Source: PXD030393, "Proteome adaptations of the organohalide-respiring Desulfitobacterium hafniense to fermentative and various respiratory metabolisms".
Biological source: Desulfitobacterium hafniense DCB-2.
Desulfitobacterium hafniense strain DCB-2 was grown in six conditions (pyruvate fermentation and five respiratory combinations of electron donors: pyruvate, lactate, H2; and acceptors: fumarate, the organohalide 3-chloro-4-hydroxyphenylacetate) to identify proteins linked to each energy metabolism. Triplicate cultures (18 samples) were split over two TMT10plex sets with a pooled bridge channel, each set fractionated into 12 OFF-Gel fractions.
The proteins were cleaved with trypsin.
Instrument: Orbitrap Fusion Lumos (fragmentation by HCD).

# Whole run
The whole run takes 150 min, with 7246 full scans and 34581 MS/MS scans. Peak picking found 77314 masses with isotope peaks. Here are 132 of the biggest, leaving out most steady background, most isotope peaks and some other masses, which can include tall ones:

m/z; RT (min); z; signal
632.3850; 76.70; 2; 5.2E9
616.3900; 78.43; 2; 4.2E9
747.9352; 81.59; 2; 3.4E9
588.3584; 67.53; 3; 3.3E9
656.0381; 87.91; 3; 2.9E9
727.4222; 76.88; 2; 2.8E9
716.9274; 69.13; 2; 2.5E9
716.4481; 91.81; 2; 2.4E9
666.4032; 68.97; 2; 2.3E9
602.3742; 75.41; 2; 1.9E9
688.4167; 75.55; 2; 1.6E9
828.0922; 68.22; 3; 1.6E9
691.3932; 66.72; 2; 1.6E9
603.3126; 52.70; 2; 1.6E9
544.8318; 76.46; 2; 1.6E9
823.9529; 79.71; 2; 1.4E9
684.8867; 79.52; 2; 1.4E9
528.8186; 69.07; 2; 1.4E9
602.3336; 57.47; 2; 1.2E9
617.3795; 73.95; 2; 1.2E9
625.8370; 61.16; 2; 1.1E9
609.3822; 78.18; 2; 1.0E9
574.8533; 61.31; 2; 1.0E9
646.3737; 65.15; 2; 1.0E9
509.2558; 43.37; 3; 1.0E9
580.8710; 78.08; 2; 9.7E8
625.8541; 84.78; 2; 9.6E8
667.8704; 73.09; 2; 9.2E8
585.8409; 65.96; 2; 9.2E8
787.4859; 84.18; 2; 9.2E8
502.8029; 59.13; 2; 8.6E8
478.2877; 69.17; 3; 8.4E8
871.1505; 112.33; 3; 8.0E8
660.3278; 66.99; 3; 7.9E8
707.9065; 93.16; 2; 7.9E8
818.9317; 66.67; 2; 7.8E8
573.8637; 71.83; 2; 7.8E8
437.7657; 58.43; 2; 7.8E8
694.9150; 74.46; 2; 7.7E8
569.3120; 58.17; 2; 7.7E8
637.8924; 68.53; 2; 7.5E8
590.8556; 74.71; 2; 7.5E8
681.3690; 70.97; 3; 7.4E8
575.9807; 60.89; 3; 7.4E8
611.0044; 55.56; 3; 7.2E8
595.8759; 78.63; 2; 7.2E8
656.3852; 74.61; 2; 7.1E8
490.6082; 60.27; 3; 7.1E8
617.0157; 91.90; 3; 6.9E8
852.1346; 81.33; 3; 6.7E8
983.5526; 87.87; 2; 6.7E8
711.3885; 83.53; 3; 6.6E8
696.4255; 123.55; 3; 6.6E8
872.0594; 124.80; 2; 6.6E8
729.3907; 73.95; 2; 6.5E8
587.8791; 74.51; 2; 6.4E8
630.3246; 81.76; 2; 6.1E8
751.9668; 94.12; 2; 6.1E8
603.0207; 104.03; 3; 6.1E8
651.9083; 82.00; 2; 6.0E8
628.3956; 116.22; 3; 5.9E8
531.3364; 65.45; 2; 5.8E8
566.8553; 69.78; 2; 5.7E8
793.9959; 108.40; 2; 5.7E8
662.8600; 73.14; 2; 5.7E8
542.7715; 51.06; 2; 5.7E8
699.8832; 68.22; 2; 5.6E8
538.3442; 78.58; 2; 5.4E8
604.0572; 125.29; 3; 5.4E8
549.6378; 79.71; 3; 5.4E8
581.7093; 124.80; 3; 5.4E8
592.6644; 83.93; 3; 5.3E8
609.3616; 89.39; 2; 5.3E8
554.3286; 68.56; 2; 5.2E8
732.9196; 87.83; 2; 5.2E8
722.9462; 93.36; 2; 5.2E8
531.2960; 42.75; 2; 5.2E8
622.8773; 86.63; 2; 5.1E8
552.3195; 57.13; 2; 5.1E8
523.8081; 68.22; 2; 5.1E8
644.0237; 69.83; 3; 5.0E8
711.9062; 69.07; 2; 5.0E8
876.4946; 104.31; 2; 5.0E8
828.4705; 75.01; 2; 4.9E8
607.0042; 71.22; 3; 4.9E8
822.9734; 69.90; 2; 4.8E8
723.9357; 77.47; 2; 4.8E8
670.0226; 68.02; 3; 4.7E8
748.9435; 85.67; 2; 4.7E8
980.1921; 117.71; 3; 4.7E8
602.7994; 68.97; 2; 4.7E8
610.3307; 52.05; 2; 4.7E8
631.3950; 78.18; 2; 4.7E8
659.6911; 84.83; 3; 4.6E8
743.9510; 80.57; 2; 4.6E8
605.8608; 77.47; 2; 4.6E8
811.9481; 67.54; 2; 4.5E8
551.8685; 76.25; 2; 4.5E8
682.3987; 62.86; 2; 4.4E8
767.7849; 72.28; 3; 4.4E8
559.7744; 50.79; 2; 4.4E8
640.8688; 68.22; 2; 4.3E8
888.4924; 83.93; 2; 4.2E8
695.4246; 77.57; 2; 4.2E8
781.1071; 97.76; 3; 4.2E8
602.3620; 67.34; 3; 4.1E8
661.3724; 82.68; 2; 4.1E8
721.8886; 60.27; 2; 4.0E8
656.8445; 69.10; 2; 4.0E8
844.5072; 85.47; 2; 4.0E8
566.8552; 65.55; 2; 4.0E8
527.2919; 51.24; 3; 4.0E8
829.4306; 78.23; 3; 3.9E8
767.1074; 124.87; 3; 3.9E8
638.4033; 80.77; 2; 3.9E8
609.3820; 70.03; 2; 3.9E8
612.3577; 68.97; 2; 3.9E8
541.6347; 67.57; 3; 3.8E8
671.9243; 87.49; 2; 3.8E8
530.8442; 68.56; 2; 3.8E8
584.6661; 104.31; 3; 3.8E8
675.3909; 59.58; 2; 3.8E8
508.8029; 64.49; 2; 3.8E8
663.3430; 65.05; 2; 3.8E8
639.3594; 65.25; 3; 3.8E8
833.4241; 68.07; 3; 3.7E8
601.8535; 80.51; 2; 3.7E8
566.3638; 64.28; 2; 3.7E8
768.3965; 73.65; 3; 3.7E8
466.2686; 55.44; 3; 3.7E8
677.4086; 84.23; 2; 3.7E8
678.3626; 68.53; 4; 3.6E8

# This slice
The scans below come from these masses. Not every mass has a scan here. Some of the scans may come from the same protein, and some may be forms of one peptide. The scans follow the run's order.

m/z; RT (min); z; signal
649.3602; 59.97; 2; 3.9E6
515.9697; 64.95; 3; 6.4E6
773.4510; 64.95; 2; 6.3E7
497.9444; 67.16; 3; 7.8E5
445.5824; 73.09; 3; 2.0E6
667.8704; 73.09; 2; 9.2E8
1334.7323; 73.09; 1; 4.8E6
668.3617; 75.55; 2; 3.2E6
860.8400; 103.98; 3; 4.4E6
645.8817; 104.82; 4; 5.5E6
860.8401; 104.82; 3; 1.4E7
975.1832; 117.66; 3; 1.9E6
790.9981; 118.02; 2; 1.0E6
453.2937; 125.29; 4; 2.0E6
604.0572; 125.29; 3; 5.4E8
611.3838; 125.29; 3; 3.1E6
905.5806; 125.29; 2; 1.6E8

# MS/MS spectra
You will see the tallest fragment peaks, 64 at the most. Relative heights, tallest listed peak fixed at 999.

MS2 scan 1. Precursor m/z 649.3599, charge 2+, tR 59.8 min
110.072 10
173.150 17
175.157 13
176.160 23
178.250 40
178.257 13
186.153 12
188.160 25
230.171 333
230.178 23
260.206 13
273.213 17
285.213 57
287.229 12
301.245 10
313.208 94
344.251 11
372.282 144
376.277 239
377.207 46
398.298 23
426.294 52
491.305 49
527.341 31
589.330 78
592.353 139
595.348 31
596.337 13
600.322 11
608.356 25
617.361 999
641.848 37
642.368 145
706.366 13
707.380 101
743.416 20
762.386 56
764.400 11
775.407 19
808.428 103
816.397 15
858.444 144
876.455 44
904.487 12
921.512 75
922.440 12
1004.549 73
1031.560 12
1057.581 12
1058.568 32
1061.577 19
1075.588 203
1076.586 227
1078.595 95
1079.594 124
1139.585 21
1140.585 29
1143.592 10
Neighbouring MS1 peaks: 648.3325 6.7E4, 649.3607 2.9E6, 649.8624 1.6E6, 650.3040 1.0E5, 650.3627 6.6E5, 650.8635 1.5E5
Ions assigned:
tag ion 230.17
y(1) 376.28
b(1) 377.21
b(2)-CH4SO 426.29
y(2) 491.31
b(3)-CH4SO 527.34
y(3) 592.35
p-CH4SO(2+) 617.36
b(4)-CH4SO 642.37
b(4) 706.37
y(4) 707.38
b(5)-CH4SO 743.42
y(5) 808.43
b(6)-CH4SO 858.44
y(6)-NH3 904.49
y(6) 921.51
b(6) 922.44
Putative peptide: (tmt)-M(ox)ITDTDK(tmt) (confident, 99%)
From: Chaperonin GroEL (groEL, B8FNT7)

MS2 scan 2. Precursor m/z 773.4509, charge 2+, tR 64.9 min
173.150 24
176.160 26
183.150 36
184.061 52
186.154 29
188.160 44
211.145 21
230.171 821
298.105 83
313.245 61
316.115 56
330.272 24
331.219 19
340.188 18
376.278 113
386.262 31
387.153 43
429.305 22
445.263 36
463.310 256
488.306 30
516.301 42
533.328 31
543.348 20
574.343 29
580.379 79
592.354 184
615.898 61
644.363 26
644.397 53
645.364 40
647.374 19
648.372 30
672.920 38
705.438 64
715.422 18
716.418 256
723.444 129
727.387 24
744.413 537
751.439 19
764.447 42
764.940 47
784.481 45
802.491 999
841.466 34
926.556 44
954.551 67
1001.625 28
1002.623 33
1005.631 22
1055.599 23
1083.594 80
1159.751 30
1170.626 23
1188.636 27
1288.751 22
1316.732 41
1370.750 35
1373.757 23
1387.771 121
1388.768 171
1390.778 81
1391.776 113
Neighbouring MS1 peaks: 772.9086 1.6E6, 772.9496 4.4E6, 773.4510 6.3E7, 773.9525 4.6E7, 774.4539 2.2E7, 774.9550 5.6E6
Ions assigned:
internal PI-CO 183.15
internal PI 211.15
tag ion 230.17
b(1) 331.22
internal PIE 340.19
y(1) 376.28
b(2) 445.26
y(2) 463.31
a(3) 488.31
b(3) 516.30
y(3)-H2O 574.34
y(3) 592.35
y(4) 705.44
a(4) 716.42
b(4)-NH3 727.39
b(4) 744.41
p-H2O(2+) 764.45
p-NH3(2+) 764.94
y(5)-H2O 784.48
y(5) 802.49
b(5) 841.47
a(6) 926.56
b(6) 954.55
a(7) 1055.60
b(7) 1083.59
b(8) 1170.63
Putative peptide: (tmt)-TNAK(succ)PIESK(tmt) (probable, 90%)
From: Chaperonin GroEL (groEL, B8FNT7)

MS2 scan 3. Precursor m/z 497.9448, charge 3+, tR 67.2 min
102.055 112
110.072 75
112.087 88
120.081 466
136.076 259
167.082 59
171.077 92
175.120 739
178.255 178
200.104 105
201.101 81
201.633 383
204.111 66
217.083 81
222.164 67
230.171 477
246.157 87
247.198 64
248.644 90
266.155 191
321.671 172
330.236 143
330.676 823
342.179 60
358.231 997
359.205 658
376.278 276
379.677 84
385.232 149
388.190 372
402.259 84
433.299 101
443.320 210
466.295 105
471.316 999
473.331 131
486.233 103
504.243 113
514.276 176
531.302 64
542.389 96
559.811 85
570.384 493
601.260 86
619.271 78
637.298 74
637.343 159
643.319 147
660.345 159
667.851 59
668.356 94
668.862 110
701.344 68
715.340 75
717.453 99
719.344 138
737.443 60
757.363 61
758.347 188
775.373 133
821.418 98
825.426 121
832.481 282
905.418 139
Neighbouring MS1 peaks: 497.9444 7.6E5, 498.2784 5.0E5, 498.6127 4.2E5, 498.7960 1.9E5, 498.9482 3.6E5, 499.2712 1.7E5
Ions assigned:
imm(E) 102.06
imm(R-NH3) 112.09
imm(F) 120.08
y(1) 175.12
y(3)(2+) 201.63
tag ion 230.17
y(4)(2+) 266.16
y(5)-H2O(2+) 321.67
a(1) 330.24
y(5)(2+) 330.68
b(1) 358.23
y(6)-NH3(2+) 379.68
y(3)-NH3 385.23
y(6)(2+) 388.19
y(3) 402.26
a(2) 443.32
b(2) 471.32
internal EEAR 486.23
y(4)-NH3 514.28
y(4) 531.30
a(3) 542.39
b(3) 570.38
y(5)-NH3 643.32
y(5) 660.35
b(4) 717.45
y(6)-H2O 757.36
y(6)-NH3 758.35
y(6) 775.37
b(5) 832.48
y(7)-NH3 905.42
Putative peptide: (tmt)-QIVFN(deam)EEARR (confident, 99%)
From: Chaperonin GroEL (groEL, B8FNT7)

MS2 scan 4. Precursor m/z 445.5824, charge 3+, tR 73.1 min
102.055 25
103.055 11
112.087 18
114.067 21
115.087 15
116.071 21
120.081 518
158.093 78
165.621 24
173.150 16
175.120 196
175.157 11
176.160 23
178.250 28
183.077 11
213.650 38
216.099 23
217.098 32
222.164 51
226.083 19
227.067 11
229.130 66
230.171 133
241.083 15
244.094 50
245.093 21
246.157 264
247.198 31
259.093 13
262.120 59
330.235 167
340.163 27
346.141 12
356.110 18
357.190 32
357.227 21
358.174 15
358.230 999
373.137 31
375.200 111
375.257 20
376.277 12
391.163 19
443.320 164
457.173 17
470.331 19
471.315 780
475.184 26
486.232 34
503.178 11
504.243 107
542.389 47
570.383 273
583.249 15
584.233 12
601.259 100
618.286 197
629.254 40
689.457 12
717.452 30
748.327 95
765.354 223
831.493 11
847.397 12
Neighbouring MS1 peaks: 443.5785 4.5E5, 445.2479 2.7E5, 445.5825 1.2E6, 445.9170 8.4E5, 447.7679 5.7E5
Compared with scan 3, this peptide measures about 157.09 Da lighter. The peaks in common include scan 3's b(1), b(2), b(3), b(4) and y(1). Moved by the same mass: that scan's y(6) to 618.29 (y(5) here).
Ions assigned:
imm(E) 102.06
imm(R-NH3) 112.09
imm(F) 120.08
y(1)-NH3 158.09
y(1) 175.12
internal NE-CO 216.10
internal NE-H2O 226.08
y(2)-NH3 229.13
tag ion 230.17
internal EE-H2O 241.08
internal NE 244.09
y(2) 246.16
internal EE 259.09
internal FN 262.12
a(1) 330.24
y(3)-H2O 357.19
y(3)-NH3 358.17
b(1) 358.23
internal NEE 373.14
y(3) 375.20
internal FNE 391.16
a(2) 443.32
b(2) 471.32
y(4)-H2O 486.23
y(4) 504.24
a(3) 542.39
b(3) 570.38
y(5)-NH3 601.26
y(5) 618.29
a(4) 689.46
b(4) 717.45
y(6)-NH3 748.33
y(6) 765.35
b(5) 831.49
y(7)-NH3 847.40
Putative peptide: (tmt)-QIVFNEEAR (confident, 99%)
From: Chaperonin GroEL (groEL, B8FNT7)

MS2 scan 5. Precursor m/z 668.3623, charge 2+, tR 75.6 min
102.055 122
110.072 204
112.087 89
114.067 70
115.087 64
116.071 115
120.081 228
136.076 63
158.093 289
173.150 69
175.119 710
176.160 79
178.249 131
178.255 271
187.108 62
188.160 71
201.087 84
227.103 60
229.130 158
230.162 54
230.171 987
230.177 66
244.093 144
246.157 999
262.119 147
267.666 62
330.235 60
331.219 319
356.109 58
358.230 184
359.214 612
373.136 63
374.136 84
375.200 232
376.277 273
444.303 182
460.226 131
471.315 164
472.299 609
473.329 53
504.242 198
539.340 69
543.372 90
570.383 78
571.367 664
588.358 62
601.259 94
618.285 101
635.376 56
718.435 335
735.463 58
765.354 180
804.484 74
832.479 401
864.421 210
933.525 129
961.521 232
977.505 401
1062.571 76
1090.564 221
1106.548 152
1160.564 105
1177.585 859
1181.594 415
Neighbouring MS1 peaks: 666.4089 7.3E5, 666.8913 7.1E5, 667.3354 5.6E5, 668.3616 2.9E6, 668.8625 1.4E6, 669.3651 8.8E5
Relative to scan 4, this peptide measures about 0.98 Da heavier. Recurring here: scan 4's y(1), y(2), y(3), y(4), y(5) and y(6). Shifted by that mass: that scan's b(1) to 359.21, b(2) to 472.30, b(3) to 571.37, b(4) to 718.44, b(5) to 832.48.
Ions assigned:
imm(E) 102.06
imm(R-NH3) 112.09
imm(F) 120.08
y(1)-NH3 158.09
y(1) 175.12
internal EA 201.09
y(2)-NH3 229.13
tag ion 230.17
internal NE 244.09
y(2) 246.16
internal FN 262.12
a(1) 331.22
b(1) 359.21
internal NEE 373.14
y(3) 375.20
a(2) 444.30
b(2) 472.30
y(4) 504.24
a(3) 543.37
b(3) 571.37
y(5)-NH3 601.26
y(5) 618.29
b(4) 718.44
y(6) 765.35
a(5) 804.48
b(5) 832.48
y(7) 864.42
a(6) 933.53
b(6) 961.52
y(8) 977.51
a(7) 1062.57
b(7) 1090.56
Putative peptide: (tmt)-Q(deam)IVFNEEAR (confident, 99%)
From: Chaperonin GroEL (groEL, B8FNT7)

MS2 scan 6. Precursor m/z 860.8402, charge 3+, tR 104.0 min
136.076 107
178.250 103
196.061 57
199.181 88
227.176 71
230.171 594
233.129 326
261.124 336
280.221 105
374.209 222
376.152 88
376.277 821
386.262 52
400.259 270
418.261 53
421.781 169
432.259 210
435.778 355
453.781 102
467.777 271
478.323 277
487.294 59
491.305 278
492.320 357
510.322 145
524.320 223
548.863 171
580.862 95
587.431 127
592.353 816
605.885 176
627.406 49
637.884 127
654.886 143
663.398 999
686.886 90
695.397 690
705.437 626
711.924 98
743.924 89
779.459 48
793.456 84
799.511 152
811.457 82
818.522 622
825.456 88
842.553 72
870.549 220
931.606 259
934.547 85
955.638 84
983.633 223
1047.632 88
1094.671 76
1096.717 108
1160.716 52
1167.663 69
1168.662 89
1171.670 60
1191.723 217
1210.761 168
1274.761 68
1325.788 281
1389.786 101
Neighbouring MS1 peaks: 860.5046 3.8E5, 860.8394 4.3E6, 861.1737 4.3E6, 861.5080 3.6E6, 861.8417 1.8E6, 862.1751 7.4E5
Ions assigned:
imm(Y) 136.08
internal IL-CO 199.18
internal IL 227.18
tag ion 230.17
internal PY-CO 233.13
internal PY 261.12
internal PYI 374.21
internal DPY 376.15
y(1) 376.28
b(3)(2+) 432.26
b(4)(2+) 467.78
internal PYIL 487.29
y(2) 491.31
b(5)(2+) 524.32
b(6)(2+) 580.86
b(1) 587.43
y(3) 592.35
b(7)(2+) 637.88
b(8)-NH3(2+) 686.89
b(8)(2+) 695.40
y(4) 705.44
b(9)(2+) 743.92
b(3)-CH4SO 799.51
y(5) 818.52
b(10)(2+) 825.46
b(4)-CH4SO 870.55
y(6) 931.61
b(4) 934.55
b(5)-CH4SO 983.63
b(5) 1047.63
y(7) 1094.67
b(6)-CH4SO 1096.72
b(6) 1160.72
y(8) 1191.72
b(7)-CH4SO 1210.76
b(7) 1274.76
b(8)-CH4SO 1325.79
b(8) 1389.79
Putative peptide: (tmt)-K(tmt)M(ox)EAILNDPYILITDK(tmt) (confident, 99%)
From: Chaperonin GroEL (groEL, B8FNT7)

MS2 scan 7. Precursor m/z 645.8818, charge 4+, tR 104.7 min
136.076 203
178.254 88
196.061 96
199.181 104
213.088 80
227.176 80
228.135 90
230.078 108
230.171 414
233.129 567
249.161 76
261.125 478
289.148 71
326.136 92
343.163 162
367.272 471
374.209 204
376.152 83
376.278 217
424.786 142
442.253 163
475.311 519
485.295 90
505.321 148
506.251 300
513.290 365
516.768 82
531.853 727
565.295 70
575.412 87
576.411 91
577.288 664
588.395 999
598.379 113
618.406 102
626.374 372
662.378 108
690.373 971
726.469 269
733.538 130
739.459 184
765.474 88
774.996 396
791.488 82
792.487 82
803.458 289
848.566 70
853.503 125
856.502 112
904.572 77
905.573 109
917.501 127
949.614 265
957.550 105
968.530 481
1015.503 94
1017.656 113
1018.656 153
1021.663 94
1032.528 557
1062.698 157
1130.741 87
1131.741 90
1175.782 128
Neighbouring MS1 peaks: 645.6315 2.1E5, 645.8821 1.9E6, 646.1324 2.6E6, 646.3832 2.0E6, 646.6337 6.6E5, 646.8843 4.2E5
Ions assigned:
imm(Y) 136.08
internal IL-CO 199.18
internal DP 213.09
internal IL 227.18
internal LN 228.14
internal ND 230.08
tag ion 230.17
internal PY-CO 233.13
internal PY 261.13
internal LND 343.16
y(2)(2+) 367.27
internal PYI 374.21
internal DPY 376.15
y(1) 376.28
y(3)(2+) 424.79
b(2)-CH4SO 442.25
y(4)(2+) 475.31
b(2) 506.25
b(3)-CH4SO 513.29
y(5)(2+) 531.85
b(3) 577.29
y(6)(2+) 588.40
b(4)-CH4SO 626.37
a(4) 662.38
b(4) 690.37
y(8)(2+) 726.47
y(2) 733.54
b(5)-CH4SO 739.46
y(9)(2+) 775.00
b(5) 803.46
y(3) 848.57
b(6)-CH4SO 853.50
b(6) 917.50
y(4) 949.61
b(7)-CH4SO 968.53
b(7)-NH3 1015.50
b(7) 1032.53
y(5) 1062.70
y(6) 1175.78
Putative peptide: (tmt)-M(ox)EAILNDPYILITDK(tmt)K(tmt) (confident, 99%)
From: Chaperonin GroEL (groEL, B8FNT7)

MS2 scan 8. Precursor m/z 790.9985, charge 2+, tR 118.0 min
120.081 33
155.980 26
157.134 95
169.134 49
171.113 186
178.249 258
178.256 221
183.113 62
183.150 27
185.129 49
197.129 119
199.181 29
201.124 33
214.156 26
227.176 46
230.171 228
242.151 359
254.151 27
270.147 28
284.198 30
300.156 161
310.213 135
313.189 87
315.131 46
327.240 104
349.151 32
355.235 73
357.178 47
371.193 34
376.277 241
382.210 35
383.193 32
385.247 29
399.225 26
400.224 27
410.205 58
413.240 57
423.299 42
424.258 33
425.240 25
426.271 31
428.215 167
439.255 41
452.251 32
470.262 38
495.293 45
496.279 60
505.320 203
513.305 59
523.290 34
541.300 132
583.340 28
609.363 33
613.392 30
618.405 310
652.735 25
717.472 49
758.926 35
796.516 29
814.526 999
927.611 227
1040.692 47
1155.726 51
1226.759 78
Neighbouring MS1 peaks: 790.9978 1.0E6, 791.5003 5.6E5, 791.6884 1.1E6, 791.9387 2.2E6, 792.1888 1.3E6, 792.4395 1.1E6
Ions assigned:
internal AI-CO 157.13
internal PV-CO 169.13
b(2) 171.11
internal AI 185.13
internal PV 197.13
internal IL-CO 199.18
a(3) 214.16
internal IL 227.18
tag ion 230.17
b(3) 242.15
internal IAD 300.16
internal LPV 310.21
internal GAIA 313.19
a(4) 327.24
b(4) 355.24
internal AIAD 371.19
y(1) 376.28
internal IADI 413.24
internal ILPV 423.30
b(5) 426.27
internal DILP 439.26
y(2) 505.32
a(6) 513.31
b(6)-H2O 523.29
b(6) 541.30
y(3) 618.41
y(4) 717.47
y(5)-H2O 796.52
y(5) 814.53
y(6) 927.61
y(7) 1040.69
y(8) 1155.73
y(9) 1226.76
Putative peptide: IGAIADILPVLEK(tmt) (confident, 99%)
From: Chaperonin GroEL (groEL, B8FNT7)

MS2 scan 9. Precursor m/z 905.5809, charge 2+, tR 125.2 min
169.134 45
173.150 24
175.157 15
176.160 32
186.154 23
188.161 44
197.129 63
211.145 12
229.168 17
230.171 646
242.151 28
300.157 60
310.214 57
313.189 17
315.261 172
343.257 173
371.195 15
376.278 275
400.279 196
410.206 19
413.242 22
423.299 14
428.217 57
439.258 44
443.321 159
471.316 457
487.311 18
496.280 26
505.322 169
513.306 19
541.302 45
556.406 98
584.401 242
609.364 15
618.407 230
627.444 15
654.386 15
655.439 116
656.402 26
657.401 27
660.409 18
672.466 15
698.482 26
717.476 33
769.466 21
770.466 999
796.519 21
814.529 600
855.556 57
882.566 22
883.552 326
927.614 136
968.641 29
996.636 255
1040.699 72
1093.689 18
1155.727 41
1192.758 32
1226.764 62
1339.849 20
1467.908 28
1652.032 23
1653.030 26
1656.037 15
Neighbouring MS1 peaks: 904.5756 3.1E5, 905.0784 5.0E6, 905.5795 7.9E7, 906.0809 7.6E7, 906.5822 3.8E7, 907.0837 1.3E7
Against scan 8, the neutral mass is about 229.16 Da heavier. The peaks in common include scan 8's y(2), y(3), y(4), y(5), y(6), y(7), y(8) and y(9). Shifted by that mass: scan 8's b(2) to 400.28, b(3) to 471.32, b(4) to 584.40, b(5) to 655.44, b(6) to 770.47.
Ions assigned:
internal PV-CO 169.13
internal PV 197.13
internal LP 211.15
tag ion 230.17
internal GAI 242.15
internal IAD 300.16
internal LPV 310.21
internal GAIA 313.19
a(1) 315.26
b(1) 343.26
internal AIAD 371.20
y(1) 376.28
b(2) 400.28
internal IADI 413.24
internal ILPV 423.30
internal DILP 439.26
a(3) 443.32
b(3) 471.32
y(2)-H2O 487.31
y(2) 505.32
a(4) 556.41
b(4) 584.40
y(3) 618.41
a(5) 627.44
b(5) 655.44
y(4) 717.48
b(6) 770.47
y(5)-H2O 796.52
y(5) 814.53
a(7) 855.56
b(7) 883.55
y(6) 927.61
a(8) 968.64
b(8) 996.64
y(7) 1040.70
b(9) 1093.69
y(8) 1155.73
b(10) 1192.76
y(9) 1226.76
y(10) 1339.85
y(12) 1467.91
Putative peptide: (tmt)-IGAIADILPVLEK(tmt) (confident, 99%)
From: Chaperonin GroEL (groEL, B8FNT7)

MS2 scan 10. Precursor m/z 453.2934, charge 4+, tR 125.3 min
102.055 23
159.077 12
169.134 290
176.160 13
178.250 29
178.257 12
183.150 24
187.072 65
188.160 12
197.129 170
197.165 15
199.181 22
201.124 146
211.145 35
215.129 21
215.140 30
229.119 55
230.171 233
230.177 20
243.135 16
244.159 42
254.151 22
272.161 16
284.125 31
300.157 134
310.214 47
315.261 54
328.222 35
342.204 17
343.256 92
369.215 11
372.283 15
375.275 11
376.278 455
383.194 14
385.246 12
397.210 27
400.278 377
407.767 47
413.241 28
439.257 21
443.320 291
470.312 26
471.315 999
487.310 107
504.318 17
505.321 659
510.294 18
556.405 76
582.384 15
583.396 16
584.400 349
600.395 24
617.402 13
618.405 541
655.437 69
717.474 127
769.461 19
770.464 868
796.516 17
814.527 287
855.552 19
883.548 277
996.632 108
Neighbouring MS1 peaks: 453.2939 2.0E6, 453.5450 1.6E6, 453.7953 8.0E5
The same neutral mass as scan 9, at another charge and at about the same time. Recurring here: that scan's b(6), b(7), b(8), y(1), y(2), y(3), y(4) and y(5).
Ions assigned:
imm(E) 102.06
internal AD-CO 159.08
internal PV-CO 169.13
internal LP-CO 183.15
internal AD 187.07
internal PV 197.13
internal DI-CO 201.12
internal LP 211.15
internal LE-CO 215.14
internal DI 229.12
tag ion 230.17
internal LE 243.14
y(2)-H2O(2+) 244.16
internal IAD 300.16
internal LPV 310.21
a(1) 315.26
internal DIL 342.20
b(1) 343.26
a(2) 372.28
y(1) 376.28
b(2) 400.28
y(5)(2+) 407.77
internal IADI 413.24
internal DILP 439.26
a(3) 443.32
b(3) 471.32
y(2)-H2O 487.31
y(2) 505.32
a(4) 556.41
b(4) 584.40
y(3)-H2O 600.40
y(3) 618.41
b(5) 655.44
y(4) 717.47
b(6) 770.46
y(5)-H2O 796.52
y(5) 814.53
a(7) 855.55
b(7) 883.55
b(8) 996.63
Putative peptide: (tmt)-IGAIADILPVLEK(tmt) (confident, 99%)
From: Chaperonin GroEL (groEL, B8FNT7)

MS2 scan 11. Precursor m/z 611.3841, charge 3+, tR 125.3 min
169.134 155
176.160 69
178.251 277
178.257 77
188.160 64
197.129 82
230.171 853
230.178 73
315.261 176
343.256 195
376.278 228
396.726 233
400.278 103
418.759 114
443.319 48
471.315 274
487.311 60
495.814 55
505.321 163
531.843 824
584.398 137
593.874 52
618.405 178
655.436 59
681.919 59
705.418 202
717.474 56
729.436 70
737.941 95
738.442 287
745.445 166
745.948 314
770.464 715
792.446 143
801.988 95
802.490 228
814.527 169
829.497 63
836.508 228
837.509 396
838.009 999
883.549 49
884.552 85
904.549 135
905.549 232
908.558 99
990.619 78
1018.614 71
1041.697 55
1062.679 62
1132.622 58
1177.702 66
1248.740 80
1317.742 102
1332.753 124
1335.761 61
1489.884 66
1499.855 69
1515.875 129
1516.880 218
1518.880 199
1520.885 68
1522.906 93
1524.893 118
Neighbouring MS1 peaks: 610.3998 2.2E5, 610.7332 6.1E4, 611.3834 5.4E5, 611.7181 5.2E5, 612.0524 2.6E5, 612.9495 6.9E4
Ions assigned: no assignments
Putative peptide: none found

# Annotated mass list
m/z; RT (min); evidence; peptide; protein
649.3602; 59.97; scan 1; (tmt)-M(ox)ITDTDK(tmt); groEL
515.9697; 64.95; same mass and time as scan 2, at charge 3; (tmt)-TNAK(succ)PIESK(tmt); groEL
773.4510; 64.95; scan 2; (tmt)-TNAK(succ)PIESK(tmt); groEL
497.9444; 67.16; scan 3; (tmt)-QIVFN(deam)EEARR; groEL
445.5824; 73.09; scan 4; (tmt)-QIVFNEEAR; groEL
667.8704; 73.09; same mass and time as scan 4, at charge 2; (tmt)-QIVFNEEAR; groEL
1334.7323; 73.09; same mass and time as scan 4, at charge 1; (tmt)-QIVFNEEAR; groEL
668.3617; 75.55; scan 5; (tmt)-Q(deam)IVFNEEAR; groEL
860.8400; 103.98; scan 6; (tmt)-K(tmt)M(ox)EAILNDPYILITDK(tmt); groEL
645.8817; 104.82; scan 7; (tmt)-M(ox)EAILNDPYILITDK(tmt)K(tmt); groEL
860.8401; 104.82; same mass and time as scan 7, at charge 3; (tmt)-M(ox)EAILNDPYILITDK(tmt)K(tmt); groEL
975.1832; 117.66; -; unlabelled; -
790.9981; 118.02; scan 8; IGAIADILPVLEK(tmt); groEL
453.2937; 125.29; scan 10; (tmt)-IGAIADILPVLEK(tmt); groEL
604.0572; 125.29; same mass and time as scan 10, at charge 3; (tmt)-IGAIADILPVLEK(tmt); groEL
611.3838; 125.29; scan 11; unlabelled; -
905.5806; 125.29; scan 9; (tmt)-IGAIADILPVLEK(tmt); groEL

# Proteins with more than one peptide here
- Scans 1, 2, 3, 4, 5, 6, 7, 8, 9 and 10: 7 peptides of Chaperonin GroEL (groEL, B8FNT7). These scans cover residues 4-13, 132-140 and 202-237 of its 544 residues.